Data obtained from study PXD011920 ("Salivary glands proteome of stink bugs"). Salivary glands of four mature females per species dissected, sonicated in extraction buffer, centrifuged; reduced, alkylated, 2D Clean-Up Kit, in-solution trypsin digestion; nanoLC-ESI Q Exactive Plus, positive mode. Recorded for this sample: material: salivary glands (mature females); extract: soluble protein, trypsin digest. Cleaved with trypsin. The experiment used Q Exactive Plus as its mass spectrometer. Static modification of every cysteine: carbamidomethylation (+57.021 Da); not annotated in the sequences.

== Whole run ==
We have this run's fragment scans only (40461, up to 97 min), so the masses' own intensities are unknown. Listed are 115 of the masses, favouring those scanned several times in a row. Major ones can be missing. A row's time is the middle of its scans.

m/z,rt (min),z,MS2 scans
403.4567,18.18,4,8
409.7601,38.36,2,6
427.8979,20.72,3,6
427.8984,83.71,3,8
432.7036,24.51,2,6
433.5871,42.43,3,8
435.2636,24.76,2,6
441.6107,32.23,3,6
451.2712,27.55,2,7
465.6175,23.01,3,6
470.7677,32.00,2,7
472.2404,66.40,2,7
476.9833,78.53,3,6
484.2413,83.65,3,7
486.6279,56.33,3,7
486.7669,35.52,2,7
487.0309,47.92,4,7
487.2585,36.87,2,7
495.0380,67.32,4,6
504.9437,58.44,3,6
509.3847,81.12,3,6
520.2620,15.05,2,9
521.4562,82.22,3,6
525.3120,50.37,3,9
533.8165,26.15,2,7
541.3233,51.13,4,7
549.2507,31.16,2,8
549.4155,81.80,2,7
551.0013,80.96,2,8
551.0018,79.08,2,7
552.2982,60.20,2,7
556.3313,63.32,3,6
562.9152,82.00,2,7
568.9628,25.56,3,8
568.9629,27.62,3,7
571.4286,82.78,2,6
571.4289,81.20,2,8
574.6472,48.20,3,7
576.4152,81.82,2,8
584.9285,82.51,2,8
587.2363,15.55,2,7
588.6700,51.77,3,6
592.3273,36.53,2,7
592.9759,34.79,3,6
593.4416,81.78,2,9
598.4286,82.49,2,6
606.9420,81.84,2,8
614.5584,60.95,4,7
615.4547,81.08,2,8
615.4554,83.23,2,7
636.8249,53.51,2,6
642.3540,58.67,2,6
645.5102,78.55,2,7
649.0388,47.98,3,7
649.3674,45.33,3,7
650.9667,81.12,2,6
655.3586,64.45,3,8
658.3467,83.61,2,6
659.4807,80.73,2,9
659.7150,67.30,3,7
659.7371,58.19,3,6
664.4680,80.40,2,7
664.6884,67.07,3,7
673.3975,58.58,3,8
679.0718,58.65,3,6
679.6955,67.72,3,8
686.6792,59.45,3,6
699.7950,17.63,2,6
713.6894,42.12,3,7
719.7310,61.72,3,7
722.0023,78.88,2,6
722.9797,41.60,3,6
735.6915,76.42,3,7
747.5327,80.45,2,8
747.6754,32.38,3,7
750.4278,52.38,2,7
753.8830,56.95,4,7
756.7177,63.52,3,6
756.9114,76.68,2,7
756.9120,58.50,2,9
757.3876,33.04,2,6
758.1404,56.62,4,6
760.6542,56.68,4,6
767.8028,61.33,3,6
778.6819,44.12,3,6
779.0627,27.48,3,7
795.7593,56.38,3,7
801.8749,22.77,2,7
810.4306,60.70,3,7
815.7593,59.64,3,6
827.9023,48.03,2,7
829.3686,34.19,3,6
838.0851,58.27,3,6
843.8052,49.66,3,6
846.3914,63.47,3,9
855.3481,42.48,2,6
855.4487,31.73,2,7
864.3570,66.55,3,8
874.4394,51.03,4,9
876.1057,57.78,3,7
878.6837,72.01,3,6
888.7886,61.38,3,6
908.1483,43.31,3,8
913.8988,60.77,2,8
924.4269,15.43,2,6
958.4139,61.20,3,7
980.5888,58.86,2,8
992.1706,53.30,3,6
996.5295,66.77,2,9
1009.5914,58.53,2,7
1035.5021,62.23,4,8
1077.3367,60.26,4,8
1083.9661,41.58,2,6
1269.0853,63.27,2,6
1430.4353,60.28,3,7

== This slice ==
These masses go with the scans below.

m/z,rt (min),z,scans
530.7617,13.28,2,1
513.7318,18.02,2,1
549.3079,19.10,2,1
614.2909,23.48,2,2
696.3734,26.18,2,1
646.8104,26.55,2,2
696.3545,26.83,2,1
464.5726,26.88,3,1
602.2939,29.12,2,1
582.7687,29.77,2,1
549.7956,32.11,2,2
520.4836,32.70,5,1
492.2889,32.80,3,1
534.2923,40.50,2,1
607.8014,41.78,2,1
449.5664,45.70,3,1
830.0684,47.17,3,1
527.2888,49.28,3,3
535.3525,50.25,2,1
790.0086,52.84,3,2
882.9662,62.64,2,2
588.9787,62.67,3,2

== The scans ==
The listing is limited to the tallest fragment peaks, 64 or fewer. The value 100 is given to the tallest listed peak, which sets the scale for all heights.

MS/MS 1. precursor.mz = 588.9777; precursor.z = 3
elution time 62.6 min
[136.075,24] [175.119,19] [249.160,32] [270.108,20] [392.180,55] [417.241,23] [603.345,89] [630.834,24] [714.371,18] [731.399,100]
Explained peaks:
175.119: y(1)
417.241: y(3)
603.345: y(5)
731.399: y(6)
630.834: y(11)²⁺
392.180: b(3)
714.371: y(6)-NH3
249.160: a(2)
270.108: internal-PGD
136.075: immonium Y
Peptide call: LYDLPGDFLQSVLER (highly likely)

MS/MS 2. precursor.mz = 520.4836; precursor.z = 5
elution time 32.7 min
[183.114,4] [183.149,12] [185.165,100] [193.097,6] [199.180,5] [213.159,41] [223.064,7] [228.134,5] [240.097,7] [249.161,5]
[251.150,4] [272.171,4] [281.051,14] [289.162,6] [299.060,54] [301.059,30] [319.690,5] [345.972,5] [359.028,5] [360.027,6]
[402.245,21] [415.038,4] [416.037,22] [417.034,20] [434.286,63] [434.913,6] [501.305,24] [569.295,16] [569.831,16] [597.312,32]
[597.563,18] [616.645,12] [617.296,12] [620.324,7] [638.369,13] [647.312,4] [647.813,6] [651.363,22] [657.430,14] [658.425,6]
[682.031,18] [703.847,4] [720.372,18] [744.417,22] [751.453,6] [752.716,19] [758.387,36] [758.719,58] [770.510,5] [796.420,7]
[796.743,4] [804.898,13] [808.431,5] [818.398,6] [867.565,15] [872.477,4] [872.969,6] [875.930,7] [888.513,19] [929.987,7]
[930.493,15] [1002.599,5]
Explained peaks:
289.162: y(3)
402.245: y(4)
501.305: y(5)
638.369: y(6)
319.690: y(6)²⁺
751.453: y(7)
888.513: y(8)
569.831: y(10)²⁺
651.363: y(11)²⁺
744.417: y(13)²⁺
808.431: y(14)²⁺
872.477: y(16)²⁺
929.987: y(17)²⁺
620.324: y(17)³⁺
682.031: y(19)³⁺
720.372: y(20)³⁺
758.387: y(21)³⁺
213.159: b(2)
616.645: b(17)³⁺
185.165: a(2)
228.134: internal-IN
251.150: internal-HL
758.719: y(21)³⁺ isotope
930.493: y(17)²⁺ isotope
Peptide call: LVINDGKDGAQSVYHLHIHVLGGR (almost certain)

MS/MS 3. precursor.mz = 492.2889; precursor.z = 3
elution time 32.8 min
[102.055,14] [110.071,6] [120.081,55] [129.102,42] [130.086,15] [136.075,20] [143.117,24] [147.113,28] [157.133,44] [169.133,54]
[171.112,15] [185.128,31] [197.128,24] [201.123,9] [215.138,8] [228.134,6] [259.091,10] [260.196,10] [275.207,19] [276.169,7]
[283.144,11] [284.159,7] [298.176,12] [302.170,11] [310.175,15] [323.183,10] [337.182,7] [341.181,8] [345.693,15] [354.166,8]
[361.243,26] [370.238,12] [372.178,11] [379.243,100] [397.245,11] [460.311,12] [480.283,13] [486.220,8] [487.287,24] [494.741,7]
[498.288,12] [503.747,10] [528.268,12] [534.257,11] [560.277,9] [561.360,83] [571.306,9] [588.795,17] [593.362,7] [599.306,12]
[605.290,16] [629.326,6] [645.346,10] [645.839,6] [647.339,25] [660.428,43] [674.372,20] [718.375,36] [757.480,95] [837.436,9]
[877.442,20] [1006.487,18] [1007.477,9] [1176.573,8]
Explained peaks:
147.113: y(1)
260.196: y(2)
361.243: y(3)
460.311: y(4)
561.360: y(5)
660.428: y(6)
757.480: y(7)
379.243: y(7)²⁺
276.169: b(2)
534.257: b(4)
647.339: b(5)
718.375: b(6)
129.102: y(1)-H2O
130.086: y(1)-NH3
370.238: y(7)-H2O²⁺
629.326: b(5)-H2O
157.133: internal-LA-CO
169.133: internal-PV-CO
185.128: internal-LA
197.128: internal-PV
201.123: internal-VT
215.138: internal-TI
259.091: internal-EE
284.159: internal-TVT-H2O
298.176: internal-PVT
302.170: internal-TVT
354.166: internal-EEL-H2O
372.178: internal-EEL
397.245: internal-PVTV
498.288: internal-PVTVT
102.055: immonium E
120.081: immonium F
Peptide call: FKEELAPVTVTIK (almost certain)

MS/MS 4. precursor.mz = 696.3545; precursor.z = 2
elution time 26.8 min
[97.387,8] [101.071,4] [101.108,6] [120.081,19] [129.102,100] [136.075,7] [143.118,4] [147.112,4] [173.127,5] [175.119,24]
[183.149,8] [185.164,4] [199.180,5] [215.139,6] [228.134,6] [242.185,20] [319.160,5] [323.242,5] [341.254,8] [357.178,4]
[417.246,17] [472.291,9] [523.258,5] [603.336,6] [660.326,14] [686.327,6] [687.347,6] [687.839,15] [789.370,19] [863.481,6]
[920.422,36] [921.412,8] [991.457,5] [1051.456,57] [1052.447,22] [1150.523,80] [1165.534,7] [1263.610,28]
Explained peaks:
175.119: y(1)
417.246: y(3)
660.326: y(5)
789.370: y(6)
920.422: y(7)
1051.456: y(8)
1150.523: y(9)
1263.610: y(10)
242.185: b(2)
341.254: b(3)
472.291: b(4)
603.336: b(5)
323.242: b(3)-H2O
101.108: a(1)
687.347: prec-H2O²⁺
687.839: prec-NH3²⁺
357.178: internal-QDL
101.071: immonium Q
Peptide call: KLVMMEQDLER (almost certain)

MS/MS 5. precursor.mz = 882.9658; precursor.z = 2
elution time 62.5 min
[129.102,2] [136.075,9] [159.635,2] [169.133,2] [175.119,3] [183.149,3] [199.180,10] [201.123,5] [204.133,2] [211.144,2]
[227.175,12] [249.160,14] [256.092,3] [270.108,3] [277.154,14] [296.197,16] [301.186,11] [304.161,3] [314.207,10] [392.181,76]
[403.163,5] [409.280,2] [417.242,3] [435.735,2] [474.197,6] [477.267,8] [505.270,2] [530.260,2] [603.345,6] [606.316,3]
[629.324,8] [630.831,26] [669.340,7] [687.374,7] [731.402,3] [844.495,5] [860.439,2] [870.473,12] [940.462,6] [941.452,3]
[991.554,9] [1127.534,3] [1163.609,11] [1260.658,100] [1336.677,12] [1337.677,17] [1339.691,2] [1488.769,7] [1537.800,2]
Same neutral mass as scan 1, at another charge and at about the same time. Recurring here: that scan's b(3), y(1), y(3), y(5), y(6) and y(11)²⁺.
Explained peaks:
175.119: y(1)
304.161: y(2)
417.242: y(3)
603.345: y(5)
731.402: y(6)
844.495: y(7)
991.554: y(8)
1163.609: y(10)
1260.658: y(11)
630.831: y(11)²⁺
687.374: y(12)²⁺
1488.769: y(13)
277.154: b(2)
392.181: b(3)
505.270: b(4)
249.160: a(2)
477.267: a(4)
183.149: internal-LP-CO
211.144: internal-LP
270.108: internal-PGD
530.260: internal-PGDFL
136.075: immonium Y
Peptide call: LYDLPGDFLQSVLER (almost certain)

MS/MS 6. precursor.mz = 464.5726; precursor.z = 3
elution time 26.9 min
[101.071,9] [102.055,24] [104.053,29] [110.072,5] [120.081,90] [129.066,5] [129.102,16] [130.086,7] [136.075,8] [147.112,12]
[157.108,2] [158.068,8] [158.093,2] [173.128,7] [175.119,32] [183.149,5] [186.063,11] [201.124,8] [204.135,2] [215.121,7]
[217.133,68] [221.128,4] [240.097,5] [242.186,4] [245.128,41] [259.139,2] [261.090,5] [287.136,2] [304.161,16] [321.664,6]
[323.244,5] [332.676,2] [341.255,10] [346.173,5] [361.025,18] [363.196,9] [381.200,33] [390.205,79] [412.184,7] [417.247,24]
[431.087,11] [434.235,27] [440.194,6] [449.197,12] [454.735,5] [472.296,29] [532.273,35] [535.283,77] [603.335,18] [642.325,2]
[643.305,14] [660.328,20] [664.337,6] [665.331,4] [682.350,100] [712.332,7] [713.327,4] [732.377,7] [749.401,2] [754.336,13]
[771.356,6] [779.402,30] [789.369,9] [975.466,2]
Same neutral mass as scan 4, at another charge and at about the same time. Shared peaks include that scan's b(2), b(3), b(4), b(5), y(1), y(3), y(5) and y(6).
Explained peaks:
175.119: y(1)
304.161: y(2)
417.247: y(3)
532.273: y(4)
660.328: y(5)
789.369: y(6)
242.186: b(2)
341.255: b(3)
472.296: b(4)
603.335: b(5)
732.377: b(6)
975.466: b(8)
157.108: y(1)-H2O
158.093: y(1)-NH3
287.136: y(2)-NH3
642.325: y(5)-H2O
643.305: y(5)-NH3
321.664: y(5)-H2O²⁺
771.356: y(6)-H2O
323.244: b(3)-H2O
101.071: immonium Q
102.055: immonium E
104.053: immonium M
Peptide call: KLVMMEQDLER (almost certain)

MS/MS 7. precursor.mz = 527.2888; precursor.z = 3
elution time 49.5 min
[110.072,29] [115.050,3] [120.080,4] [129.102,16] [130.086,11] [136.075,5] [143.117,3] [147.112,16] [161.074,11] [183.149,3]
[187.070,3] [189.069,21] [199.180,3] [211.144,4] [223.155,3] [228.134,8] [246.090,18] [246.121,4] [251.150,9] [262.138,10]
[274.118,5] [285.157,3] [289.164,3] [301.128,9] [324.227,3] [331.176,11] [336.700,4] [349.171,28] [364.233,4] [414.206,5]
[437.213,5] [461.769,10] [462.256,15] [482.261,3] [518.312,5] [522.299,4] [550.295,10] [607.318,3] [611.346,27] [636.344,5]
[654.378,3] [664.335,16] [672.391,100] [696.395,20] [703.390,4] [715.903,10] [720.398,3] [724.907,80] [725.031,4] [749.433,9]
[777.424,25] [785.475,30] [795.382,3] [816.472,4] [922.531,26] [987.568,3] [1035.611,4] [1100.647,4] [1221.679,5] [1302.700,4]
Explained peaks: nothing assigned
Peptide call: unassigned

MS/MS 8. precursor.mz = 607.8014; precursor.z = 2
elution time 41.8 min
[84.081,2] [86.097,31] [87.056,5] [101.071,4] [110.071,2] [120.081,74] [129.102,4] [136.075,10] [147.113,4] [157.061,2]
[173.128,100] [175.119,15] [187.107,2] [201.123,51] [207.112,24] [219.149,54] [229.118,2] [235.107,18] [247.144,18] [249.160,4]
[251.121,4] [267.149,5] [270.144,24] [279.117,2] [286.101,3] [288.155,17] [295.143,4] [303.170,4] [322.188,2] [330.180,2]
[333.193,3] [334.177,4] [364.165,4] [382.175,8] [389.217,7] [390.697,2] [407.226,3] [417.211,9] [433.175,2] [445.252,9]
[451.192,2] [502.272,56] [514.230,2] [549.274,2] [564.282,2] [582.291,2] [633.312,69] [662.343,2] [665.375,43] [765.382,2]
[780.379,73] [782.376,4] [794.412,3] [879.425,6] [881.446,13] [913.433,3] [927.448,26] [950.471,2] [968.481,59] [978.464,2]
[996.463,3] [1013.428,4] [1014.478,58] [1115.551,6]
Explained peaks:
175.119: y(1)
445.252: y(4)
502.272: y(5)
633.312: y(6)
780.379: y(7)
390.697: y(7)²⁺
927.448: y(8)
1014.478: y(9)
564.282: y(10)²⁺
201.123: b(2)
288.155: b(3)
582.291: b(5)
996.463: y(9)-H2O
270.144: b(3)-H2O
417.211: b(4)-H2O
173.128: a(2)
207.112: internal-SF-CO
235.107: internal-SF
251.121: internal-FM-CO
267.149: internal-FF-CO
279.117: internal-FM
295.143: internal-FF
364.165: internal-SFF-H2O
382.175: internal-SFF
86.097: immonium L/I
87.056: immonium N
120.081: immonium F
Peptide call: SLSFFMGGNVR (almost certain)

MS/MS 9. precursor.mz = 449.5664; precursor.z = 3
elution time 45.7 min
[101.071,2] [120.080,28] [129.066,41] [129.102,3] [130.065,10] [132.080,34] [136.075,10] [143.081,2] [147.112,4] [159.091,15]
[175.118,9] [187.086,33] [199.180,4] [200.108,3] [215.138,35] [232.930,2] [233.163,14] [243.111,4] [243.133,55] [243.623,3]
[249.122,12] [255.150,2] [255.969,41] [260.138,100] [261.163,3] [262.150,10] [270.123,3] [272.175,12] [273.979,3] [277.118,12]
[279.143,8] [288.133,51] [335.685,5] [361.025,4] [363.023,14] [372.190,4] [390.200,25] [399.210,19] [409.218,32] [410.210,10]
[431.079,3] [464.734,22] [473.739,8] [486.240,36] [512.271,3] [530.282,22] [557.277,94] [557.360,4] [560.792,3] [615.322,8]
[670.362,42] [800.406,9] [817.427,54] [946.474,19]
Explained peaks:
175.118: y(1)
262.150: y(2)
399.210: y(3)
200.108: y(3)²⁺
486.240: y(4)
243.623: y(4)²⁺
557.277: y(5)
279.143: y(5)²⁺
670.362: y(6)
335.685: y(6)²⁺
817.427: y(7)
409.218: y(7)²⁺
946.474: y(8)
473.739: y(8)²⁺
530.282: y(9)²⁺
288.133: b(2)
800.406: y(7)-NH3
464.734: y(8)-H2O²⁺
270.123: b(2)-H2O
260.138: a(2)
215.138: internal-LE-CO
243.133: internal-LE
249.122: internal-EF-CO
277.118: internal-EF
372.190: internal-LEF-H2O
390.200: internal-LEF
120.080: immonium F
159.091: immonium W
Peptide call: TWLEFLASHSR (almost certain)

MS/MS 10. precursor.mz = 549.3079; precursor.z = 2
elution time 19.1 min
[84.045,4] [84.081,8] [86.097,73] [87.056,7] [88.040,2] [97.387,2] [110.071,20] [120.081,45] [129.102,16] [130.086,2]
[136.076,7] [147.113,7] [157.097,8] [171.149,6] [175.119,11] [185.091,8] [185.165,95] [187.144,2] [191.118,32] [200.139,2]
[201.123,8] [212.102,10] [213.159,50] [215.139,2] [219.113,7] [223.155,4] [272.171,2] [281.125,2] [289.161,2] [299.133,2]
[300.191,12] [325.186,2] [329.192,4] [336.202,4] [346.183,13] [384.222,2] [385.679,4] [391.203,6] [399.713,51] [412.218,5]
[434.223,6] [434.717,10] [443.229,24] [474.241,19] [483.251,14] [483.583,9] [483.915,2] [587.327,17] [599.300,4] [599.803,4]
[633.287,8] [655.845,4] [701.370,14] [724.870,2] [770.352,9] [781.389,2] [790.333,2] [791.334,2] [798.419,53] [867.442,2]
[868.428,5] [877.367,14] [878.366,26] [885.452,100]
Explained peaks:
175.119: y(1)
289.161: y(2)
346.183: y(3)
474.241: y(4)
587.327: y(5)
701.370: y(6)
798.419: y(7)
399.713: y(7)²⁺
885.452: y(8)
443.229: y(8)²⁺
213.159: b(2)
300.191: b(3)
781.389: y(7)-NH3
391.203: y(7)-NH3²⁺
867.442: y(8)-H2O
868.428: y(8)-NH3
434.223: y(8)-H2O²⁺
434.717: y(8)-NH3²⁺
185.165: a(2)
157.097: internal-SP-CO
185.091: internal-SP
201.123: internal-IS
212.102: internal-PN
281.125: internal-SPN-H2O
299.133: internal-SPN
325.186: internal-PNL
412.218: internal-ISPN
84.045: immonium Q-NH3
86.097: immonium L/I
87.056: immonium N
Peptide call: VISPNLQGNR (almost certain)

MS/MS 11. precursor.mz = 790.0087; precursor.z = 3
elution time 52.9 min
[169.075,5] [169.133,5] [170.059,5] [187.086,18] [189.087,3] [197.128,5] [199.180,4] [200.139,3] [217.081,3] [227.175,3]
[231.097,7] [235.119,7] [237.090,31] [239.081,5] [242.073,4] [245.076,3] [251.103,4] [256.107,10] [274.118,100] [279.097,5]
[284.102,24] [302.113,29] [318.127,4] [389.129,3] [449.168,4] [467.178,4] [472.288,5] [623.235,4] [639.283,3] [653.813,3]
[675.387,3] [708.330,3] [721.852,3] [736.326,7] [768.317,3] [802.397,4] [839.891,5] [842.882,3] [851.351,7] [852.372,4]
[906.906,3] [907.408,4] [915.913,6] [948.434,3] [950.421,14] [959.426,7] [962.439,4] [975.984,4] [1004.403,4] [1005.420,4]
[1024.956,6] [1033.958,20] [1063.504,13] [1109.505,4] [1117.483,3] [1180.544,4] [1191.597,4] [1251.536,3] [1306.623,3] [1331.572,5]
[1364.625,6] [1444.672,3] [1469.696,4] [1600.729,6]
Explained peaks:
237.090: y(2)
467.178: y(4)
1004.403: y(8)
1117.483: y(9)
1331.572: y(11)
1444.672: y(12)
839.891: y(14)²⁺
1033.958: y(18)²⁺
302.113: b(2)
1251.536: b(11)
1364.625: b(12)
449.168: y(4)-H2O
1024.956: y(18)-H2O²⁺
284.102: b(2)-H2O
274.118: a(2)
189.087: internal-DT-CO
217.081: internal-DT
231.097: internal-TE
235.119: internal-PH
251.103: internal-DY-CO
279.097: internal-DY
318.127: internal-TES
389.129: internal-GDDT
Peptide call: DWGDDTPHLDVLKDYMTESM (highly likely)

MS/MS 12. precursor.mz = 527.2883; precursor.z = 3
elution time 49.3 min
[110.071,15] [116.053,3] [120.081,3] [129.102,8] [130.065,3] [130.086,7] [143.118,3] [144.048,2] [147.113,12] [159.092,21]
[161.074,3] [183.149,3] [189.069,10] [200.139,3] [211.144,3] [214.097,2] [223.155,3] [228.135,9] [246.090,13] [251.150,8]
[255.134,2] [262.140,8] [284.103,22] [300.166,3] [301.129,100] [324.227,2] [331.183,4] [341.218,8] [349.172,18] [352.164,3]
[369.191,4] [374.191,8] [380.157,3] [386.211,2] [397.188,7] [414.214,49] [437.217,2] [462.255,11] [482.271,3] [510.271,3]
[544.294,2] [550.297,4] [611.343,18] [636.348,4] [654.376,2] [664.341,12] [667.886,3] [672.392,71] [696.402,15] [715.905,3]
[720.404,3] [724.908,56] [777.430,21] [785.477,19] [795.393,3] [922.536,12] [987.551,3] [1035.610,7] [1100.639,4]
Explained peaks: nothing assigned
Peptide call: unknown

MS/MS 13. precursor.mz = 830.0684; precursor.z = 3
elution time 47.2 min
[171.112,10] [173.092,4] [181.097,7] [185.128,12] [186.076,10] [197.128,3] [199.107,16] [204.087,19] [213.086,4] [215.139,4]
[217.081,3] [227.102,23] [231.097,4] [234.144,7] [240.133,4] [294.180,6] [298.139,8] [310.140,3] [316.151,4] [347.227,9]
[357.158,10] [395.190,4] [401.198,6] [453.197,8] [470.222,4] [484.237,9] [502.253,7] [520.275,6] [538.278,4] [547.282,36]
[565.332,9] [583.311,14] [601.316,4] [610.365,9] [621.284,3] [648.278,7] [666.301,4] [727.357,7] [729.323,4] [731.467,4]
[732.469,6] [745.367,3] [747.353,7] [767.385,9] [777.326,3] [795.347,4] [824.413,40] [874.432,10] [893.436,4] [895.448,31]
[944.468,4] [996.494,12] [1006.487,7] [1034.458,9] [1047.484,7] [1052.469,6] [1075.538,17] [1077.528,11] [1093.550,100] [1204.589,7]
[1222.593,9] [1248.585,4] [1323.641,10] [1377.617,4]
Explained peaks:
347.227: y(3)
565.332: y(5)
767.385: y(7)
824.413: y(8)
895.448: y(9)
996.494: y(10)
1093.550: y(11)
547.282: y(11)²⁺
1222.593: y(12)
1323.641: y(13)
185.128: b(2)
401.198: b(4)
502.253: b(5)
601.316: b(6)
745.367: b(8)
1052.469: b(10)
1075.538: y(11)-H2O
538.278: y(11)-H2O²⁺
1204.589: y(12)-H2O
484.237: b(5)-H2O
583.311: b(6)-H2O
727.357: b(8)-H2O
874.432: b(9)-H2O
1034.458: b(10)-H2O
1248.585: b(12)-H2O
1377.617: b(13)-H2O
171.112: internal-PT-CO
173.092: internal-AT
181.097: internal-PT-H2O
197.128: internal-LT-H2O
199.107: internal-PT
213.086: internal-TE-H2O
215.139: internal-LT
217.081: internal-TD
227.102: internal-EP
231.097: internal-TE
298.139: internal-DTV-H2O
316.151: internal-DTV
Peptide call: LATDTVGSFCLTEPTAGSDAFSLK (almost certain)

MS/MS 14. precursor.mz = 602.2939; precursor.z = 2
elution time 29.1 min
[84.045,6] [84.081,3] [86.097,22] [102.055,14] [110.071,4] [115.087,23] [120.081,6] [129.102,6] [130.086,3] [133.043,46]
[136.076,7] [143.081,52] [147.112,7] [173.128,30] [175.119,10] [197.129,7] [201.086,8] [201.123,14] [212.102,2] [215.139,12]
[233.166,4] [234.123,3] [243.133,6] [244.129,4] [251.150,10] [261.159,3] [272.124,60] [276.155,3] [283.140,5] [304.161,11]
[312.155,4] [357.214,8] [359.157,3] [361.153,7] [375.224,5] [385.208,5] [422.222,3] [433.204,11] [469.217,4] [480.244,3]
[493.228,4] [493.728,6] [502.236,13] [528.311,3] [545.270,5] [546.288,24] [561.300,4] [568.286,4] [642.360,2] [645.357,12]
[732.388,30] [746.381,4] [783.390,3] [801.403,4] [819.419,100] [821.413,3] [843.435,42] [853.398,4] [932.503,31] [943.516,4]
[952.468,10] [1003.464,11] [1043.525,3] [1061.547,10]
Explained peaks:
147.112: y(1)
276.155: y(2)
375.224: y(3)
561.300: y(4)
746.381: y(6)
843.435: y(7)
422.222: y(7)²⁺
1003.464: y(8)
502.236: y(8)²⁺
201.123: b(2)
361.153: b(3)
129.102: y(1)-H2O
130.086: y(1)-NH3
357.214: y(3)-H2O
493.228: y(8)-H2O²⁺
493.728: y(8)-NH3²⁺
173.128: a(2)
283.140: internal-PNA
469.217: internal-PNAW
568.286: internal-PNAWV
84.045: immonium E-H2O
84.081: immonium K-NH3
86.097: immonium L/I
102.055: immonium E
133.043: immonium C(cam)
Peptide call: SLCPNAWVEK (almost certain)
Probable second peptide in the scan: AAEISSVLEER [z=2] - b(2) 143.081, y(1) 175.119, b(3) 272.124, y(2) 304.161, b(4) 385.208, y(3) 433.204, y(4) 546.288, y(5) 645.357, y(6) 732.388, y(7) 819.419, y(8) 932.503, y(9) 1061.547

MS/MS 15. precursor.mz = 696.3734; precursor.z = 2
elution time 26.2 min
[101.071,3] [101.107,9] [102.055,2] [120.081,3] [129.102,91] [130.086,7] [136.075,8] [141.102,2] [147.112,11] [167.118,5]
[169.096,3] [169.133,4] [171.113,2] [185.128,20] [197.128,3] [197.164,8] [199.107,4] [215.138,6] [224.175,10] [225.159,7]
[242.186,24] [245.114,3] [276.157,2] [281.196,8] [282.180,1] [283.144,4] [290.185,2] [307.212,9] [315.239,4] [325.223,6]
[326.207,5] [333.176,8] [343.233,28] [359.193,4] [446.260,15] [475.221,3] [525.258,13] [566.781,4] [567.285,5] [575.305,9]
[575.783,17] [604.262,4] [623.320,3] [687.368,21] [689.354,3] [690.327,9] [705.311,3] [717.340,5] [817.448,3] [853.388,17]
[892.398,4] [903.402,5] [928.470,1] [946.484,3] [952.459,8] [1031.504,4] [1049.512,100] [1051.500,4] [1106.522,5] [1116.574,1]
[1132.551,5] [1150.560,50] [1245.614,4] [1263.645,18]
Explained peaks:
147.112: y(1)
276.157: y(2)
333.176: y(3)
446.260: y(4)
575.305: y(5)
690.327: y(6)
853.388: y(7)
952.459: y(8)
1049.512: y(9)
525.258: y(9)²⁺
1150.560: y(10)
575.783: y(10)²⁺
1263.645: y(11)
242.186: b(2)
343.233: b(3)
817.448: b(7)
946.484: b(8)
623.320: b(11)²⁺
129.102: y(1)-H2O
130.086: y(1)-NH3
1031.504: y(9)-H2O
1132.551: y(10)-H2O
566.781: y(10)-H2O²⁺
224.175: b(2)-H2O
225.159: b(2)-NH3
325.223: b(3)-H2O
326.207: b(3)-NH3
928.470: b(8)-H2O
101.107: a(1)
315.239: a(3)
687.368: prec-H2O²⁺
169.133: internal-PV-CO
171.113: internal-LG
197.128: internal-PV
199.107: internal-TP
215.138: internal-LT
604.262: internal-PVYDE
717.340: internal-PVYDEL
102.055: immonium E
136.075: immonium Y
567.285: y(10)-H2O²⁺ isotope
Peptide call: KLTPVYDELGEK (almost certain)

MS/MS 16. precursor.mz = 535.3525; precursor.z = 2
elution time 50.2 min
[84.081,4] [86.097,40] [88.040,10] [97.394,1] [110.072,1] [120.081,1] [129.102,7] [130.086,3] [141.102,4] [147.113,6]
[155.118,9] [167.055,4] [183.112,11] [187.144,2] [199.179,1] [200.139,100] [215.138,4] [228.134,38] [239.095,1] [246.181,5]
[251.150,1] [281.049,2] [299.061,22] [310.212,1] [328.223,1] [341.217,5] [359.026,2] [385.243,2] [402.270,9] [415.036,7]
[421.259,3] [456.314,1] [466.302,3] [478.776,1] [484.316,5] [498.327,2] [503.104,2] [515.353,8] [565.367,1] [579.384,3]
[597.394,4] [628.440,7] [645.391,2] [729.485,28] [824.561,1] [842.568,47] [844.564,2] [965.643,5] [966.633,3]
Explained peaks:
147.113: y(1)
246.181: y(2)
402.270: y(4)
515.353: y(5)
628.440: y(6)
729.485: y(7)
842.568: y(8)
228.134: b(2)
341.217: b(3)
129.102: y(1)-H2O
130.086: y(1)-NH3
328.223: y(3)-NH3
385.243: y(4)-NH3
498.327: y(5)-NH3
824.561: y(8)-H2O
200.139: a(2)
187.144: internal-IT-CO
215.138: internal-IT
84.081: immonium K-NH3
86.097: immonium L/I
Peptide call: NIITLLGVVK (almost certain)

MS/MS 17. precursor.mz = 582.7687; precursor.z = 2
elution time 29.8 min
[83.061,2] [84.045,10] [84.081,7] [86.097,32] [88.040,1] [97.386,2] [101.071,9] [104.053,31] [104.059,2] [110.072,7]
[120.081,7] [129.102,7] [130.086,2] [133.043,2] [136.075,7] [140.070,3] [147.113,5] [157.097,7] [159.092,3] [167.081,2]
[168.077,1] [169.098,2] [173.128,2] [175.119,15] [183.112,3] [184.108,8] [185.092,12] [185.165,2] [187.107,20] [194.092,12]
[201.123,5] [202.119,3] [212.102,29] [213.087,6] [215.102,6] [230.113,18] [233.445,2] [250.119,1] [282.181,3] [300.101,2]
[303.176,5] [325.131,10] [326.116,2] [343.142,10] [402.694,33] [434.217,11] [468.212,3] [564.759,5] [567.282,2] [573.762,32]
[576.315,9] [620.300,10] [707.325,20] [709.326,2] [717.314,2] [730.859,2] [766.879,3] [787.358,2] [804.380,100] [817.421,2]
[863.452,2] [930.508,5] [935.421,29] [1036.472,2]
Explained peaks:
175.119: y(1)
303.176: y(2)
434.217: y(3)
620.300: y(4)
707.325: y(5)
804.380: y(6)
402.694: y(6)²⁺
935.421: y(7)
468.212: y(7)²⁺
1036.472: y(8)
230.113: b(2)
787.358: y(6)-NH3
212.102: b(2)-H2O
213.087: b(2)-NH3
343.142: b(3)-H2O
101.071: a(1)
202.119: a(2)
573.762: prec-H2O²⁺
157.097: internal-PS-CO
167.081: internal-PS-H2O
185.092: internal-PS
84.045: immonium Q-NH3
104.053: immonium M
159.092: immonium W
Peptide call: QTMPSWMQR (almost certain)

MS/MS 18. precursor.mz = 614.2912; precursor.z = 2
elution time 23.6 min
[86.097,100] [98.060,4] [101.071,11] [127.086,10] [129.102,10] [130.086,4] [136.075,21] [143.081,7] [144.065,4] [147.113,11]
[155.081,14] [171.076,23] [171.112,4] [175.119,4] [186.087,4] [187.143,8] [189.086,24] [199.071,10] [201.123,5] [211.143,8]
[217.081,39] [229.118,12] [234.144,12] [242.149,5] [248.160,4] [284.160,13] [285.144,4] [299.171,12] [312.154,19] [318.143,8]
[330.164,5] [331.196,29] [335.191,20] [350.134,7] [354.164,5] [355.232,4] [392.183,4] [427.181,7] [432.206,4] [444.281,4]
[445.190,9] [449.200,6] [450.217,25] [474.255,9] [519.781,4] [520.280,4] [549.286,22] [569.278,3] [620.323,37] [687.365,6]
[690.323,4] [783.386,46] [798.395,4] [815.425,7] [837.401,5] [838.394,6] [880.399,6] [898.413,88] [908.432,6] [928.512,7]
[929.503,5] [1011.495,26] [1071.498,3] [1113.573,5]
Explained peaks:
147.113: y(1)
234.144: y(2)
620.323: y(5)
783.386: y(6)
898.413: y(7)
1011.495: y(8)
217.081: b(2)
330.164: b(3)
445.190: b(4)
129.102: y(1)-H2O
130.086: y(1)-NH3
880.399: y(7)-H2O
199.071: b(2)-H2O
312.154: b(3)-H2O
427.181: b(4)-H2O
189.086: a(2)
201.123: internal-DL-CO
229.118: internal-DL
392.183: internal-LDY
86.097: immonium L/I
136.075: immonium Y
Peptide call: TDLDYKEESK (more likely than not)

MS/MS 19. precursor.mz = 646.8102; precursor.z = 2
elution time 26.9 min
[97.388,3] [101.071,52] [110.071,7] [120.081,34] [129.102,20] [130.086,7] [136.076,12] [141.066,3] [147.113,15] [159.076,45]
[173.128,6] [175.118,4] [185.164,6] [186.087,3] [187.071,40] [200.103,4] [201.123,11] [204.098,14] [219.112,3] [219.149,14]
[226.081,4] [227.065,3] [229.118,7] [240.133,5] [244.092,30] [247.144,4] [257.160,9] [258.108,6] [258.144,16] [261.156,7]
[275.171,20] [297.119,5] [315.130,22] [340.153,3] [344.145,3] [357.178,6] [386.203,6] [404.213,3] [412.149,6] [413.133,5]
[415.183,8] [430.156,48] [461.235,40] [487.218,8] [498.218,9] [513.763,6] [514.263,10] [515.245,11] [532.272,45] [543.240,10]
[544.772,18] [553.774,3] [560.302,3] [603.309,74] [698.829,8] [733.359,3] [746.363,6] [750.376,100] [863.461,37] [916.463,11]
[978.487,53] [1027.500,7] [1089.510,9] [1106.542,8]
Explained peaks:
147.113: y(1)
275.171: y(2)
404.213: y(3)
461.235: y(4)
532.272: y(5)
603.309: y(6)
750.376: y(7)
863.461: y(8)
978.487: y(9)
1106.542: y(10)
553.774: y(10)²⁺
187.071: b(2)
315.130: b(3)
430.156: b(4)
543.240: b(5)
129.102: y(1)-H2O
130.086: y(1)-NH3
257.160: y(2)-H2O
258.144: y(2)-NH3
386.203: y(3)-H2O
514.263: y(5)-H2O
515.245: y(5)-NH3
1089.510: y(10)-NH3
544.772: y(10)-H2O²⁺
297.119: b(3)-H2O
412.149: b(4)-H2O
413.133: b(4)-NH3
159.076: a(2)
200.103: internal-AQ
201.123: internal-DL-CO
219.112: internal-FA
229.118: internal-DL
244.092: internal-QD
258.108: internal-EQ
357.178: internal-QDL
101.071: immonium Q
120.081: immonium F
Peptide call: DAQDLFAAGEQK (almost certain)

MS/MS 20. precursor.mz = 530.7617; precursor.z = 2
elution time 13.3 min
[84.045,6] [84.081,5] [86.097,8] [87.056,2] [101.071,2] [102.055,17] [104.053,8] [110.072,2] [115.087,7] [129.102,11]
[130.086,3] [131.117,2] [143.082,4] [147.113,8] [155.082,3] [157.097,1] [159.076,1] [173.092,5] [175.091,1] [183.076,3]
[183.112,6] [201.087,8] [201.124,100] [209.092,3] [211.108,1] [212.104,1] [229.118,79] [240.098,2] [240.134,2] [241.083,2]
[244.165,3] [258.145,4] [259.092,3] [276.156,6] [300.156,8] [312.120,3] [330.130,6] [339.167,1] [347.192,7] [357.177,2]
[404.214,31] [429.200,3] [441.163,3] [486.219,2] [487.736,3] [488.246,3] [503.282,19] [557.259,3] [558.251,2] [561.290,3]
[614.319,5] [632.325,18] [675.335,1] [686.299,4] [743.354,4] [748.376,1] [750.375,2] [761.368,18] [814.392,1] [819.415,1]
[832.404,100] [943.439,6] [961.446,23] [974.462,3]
Explained peaks: nothing assigned
Peptide call: not identified

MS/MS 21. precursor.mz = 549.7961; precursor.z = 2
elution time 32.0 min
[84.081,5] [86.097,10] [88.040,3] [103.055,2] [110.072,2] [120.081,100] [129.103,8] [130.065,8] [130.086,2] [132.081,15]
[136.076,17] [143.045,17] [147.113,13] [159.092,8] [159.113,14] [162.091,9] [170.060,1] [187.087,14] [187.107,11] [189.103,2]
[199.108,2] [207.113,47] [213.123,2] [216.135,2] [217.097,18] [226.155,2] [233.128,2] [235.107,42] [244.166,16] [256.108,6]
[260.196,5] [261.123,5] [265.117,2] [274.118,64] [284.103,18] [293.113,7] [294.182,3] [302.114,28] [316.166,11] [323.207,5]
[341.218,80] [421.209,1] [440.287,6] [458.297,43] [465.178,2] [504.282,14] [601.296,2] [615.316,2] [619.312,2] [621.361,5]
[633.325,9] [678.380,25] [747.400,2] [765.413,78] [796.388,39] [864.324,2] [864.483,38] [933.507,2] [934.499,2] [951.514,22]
Explained peaks:
147.113: y(1)
260.196: y(2)
458.297: y(4)
621.361: y(5)
678.380: y(6)
765.413: y(7)
864.483: y(8)
951.514: y(9)
235.107: b(2)
421.209: b(4)
129.103: y(1)-H2O
130.086: y(1)-NH3
440.287: y(4)-H2O
747.400: y(7)-H2O
933.507: y(9)-H2O
217.097: b(2)-H2O
316.166: b(3)-H2O
207.113: a(2)
159.113: internal-SV-CO
187.107: internal-SV
199.108: internal-PT
233.128: internal-YP-CO
261.123: internal-YP
84.081: immonium K-NH3
86.097: immonium L/I
120.081: immonium F
136.076: immonium Y
Peptide call: FSVSGYPTLK (almost certain)
Probable second peptide in the scan: DWYEYPPK [z=2] - y(2) 244.166, b(2) 302.114, y(3) 341.218, b(3) 465.178, y(4) 504.282, y(5) 633.325, y(6) 796.388

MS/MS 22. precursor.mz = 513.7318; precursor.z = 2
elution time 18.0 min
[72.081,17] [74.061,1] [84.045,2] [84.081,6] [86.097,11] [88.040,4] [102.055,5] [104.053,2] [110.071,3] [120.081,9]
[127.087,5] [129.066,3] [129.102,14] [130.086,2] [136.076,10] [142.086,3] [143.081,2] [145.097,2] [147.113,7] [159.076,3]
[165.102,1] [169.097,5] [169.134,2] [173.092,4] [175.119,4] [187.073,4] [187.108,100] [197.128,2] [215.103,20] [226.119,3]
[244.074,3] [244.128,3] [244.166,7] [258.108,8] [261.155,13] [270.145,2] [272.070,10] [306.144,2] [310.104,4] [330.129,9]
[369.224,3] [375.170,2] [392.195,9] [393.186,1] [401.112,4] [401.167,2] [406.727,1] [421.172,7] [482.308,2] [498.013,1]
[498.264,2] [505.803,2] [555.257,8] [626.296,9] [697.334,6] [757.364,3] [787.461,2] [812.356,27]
Explained peaks:
147.113: y(1)
261.155: y(2)
392.195: y(3)
555.257: y(4)
626.296: y(5)
697.334: y(6)
812.356: y(7)
215.103: b(2)
330.129: b(3)
401.167: b(4)
129.102: y(1)-H2O
130.086: y(1)-NH3
244.128: y(2)-NH3
375.170: y(3)-NH3
88.040: a(1)
187.108: a(2)
143.081: internal-AA
159.076: internal-DA-CO
187.073: internal-DA
258.108: internal-DAA
306.144: internal-AAY
421.172: internal-DAAY
72.081: immonium V
84.081: immonium K-NH3
104.053: immonium M
136.076: immonium Y
Peptide call: DVDAAYMNK (almost certain)

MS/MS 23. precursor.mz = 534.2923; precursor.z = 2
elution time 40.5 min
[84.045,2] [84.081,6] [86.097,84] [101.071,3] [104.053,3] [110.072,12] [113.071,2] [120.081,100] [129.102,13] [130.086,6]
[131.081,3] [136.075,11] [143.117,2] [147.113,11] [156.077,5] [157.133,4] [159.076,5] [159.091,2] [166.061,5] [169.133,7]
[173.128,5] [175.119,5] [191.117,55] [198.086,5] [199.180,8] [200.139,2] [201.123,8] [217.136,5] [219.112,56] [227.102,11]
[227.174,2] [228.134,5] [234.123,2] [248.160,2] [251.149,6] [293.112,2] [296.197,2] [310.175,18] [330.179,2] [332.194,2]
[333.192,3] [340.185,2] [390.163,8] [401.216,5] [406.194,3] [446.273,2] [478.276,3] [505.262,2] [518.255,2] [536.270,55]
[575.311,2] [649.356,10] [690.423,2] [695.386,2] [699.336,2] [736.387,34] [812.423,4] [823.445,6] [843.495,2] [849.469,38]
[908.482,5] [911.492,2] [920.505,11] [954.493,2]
Explained peaks:
147.113: y(1)
310.175: y(2)
536.270: y(4)
649.356: y(5)
736.387: y(6)
849.469: y(7)
920.505: y(8)
219.112: b(2)
332.194: b(3)
129.102: y(1)-H2O
130.086: y(1)-NH3
518.255: y(4)-H2O
401.216: b(4)-H2O
191.117: a(2)
173.128: internal-LS-CO
201.123: internal-LS
227.102: internal-PE
293.112: internal-EY
340.185: internal-LPE
390.163: internal-PEY
84.045: immonium E-H2O
84.081: immonium K-NH3
86.097: immonium L/I
120.081: immonium F
136.075: immonium Y
Peptide call: FALSLPEYK (almost certain)

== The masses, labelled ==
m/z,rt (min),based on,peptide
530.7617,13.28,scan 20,unassigned
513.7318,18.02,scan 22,DVDAAYMNK
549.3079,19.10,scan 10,VISPNLQGNR
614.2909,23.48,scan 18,TDLDYKEESK (uncertain)
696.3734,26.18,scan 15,KLTPVYDELGEK
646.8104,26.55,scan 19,DAQDLFAAGEQK
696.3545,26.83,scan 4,KLVMMEQDLER
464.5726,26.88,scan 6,KLVMMEQDLER
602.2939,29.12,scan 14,SLCPNAWVEK
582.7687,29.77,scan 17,QTMPSWMQR
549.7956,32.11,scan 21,FSVSGYPTLK
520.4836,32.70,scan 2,LVINDGKDGAQSVYHLHIHVLGGR
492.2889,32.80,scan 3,FKEELAPVTVTIK
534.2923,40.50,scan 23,FALSLPEYK
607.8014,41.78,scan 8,SLSFFMGGNVR
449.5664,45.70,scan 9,TWLEFLASHSR
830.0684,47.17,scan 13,LATDTVGSFCLTEPTAGSDAFSLK
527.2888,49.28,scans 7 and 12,unassigned
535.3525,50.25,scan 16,NIITLLGVVK
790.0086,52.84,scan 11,DWGDDTPHLDVLKDYMTESM
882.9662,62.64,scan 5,LYDLPGDFLQSVLER
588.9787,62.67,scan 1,LYDLPGDFLQSVLER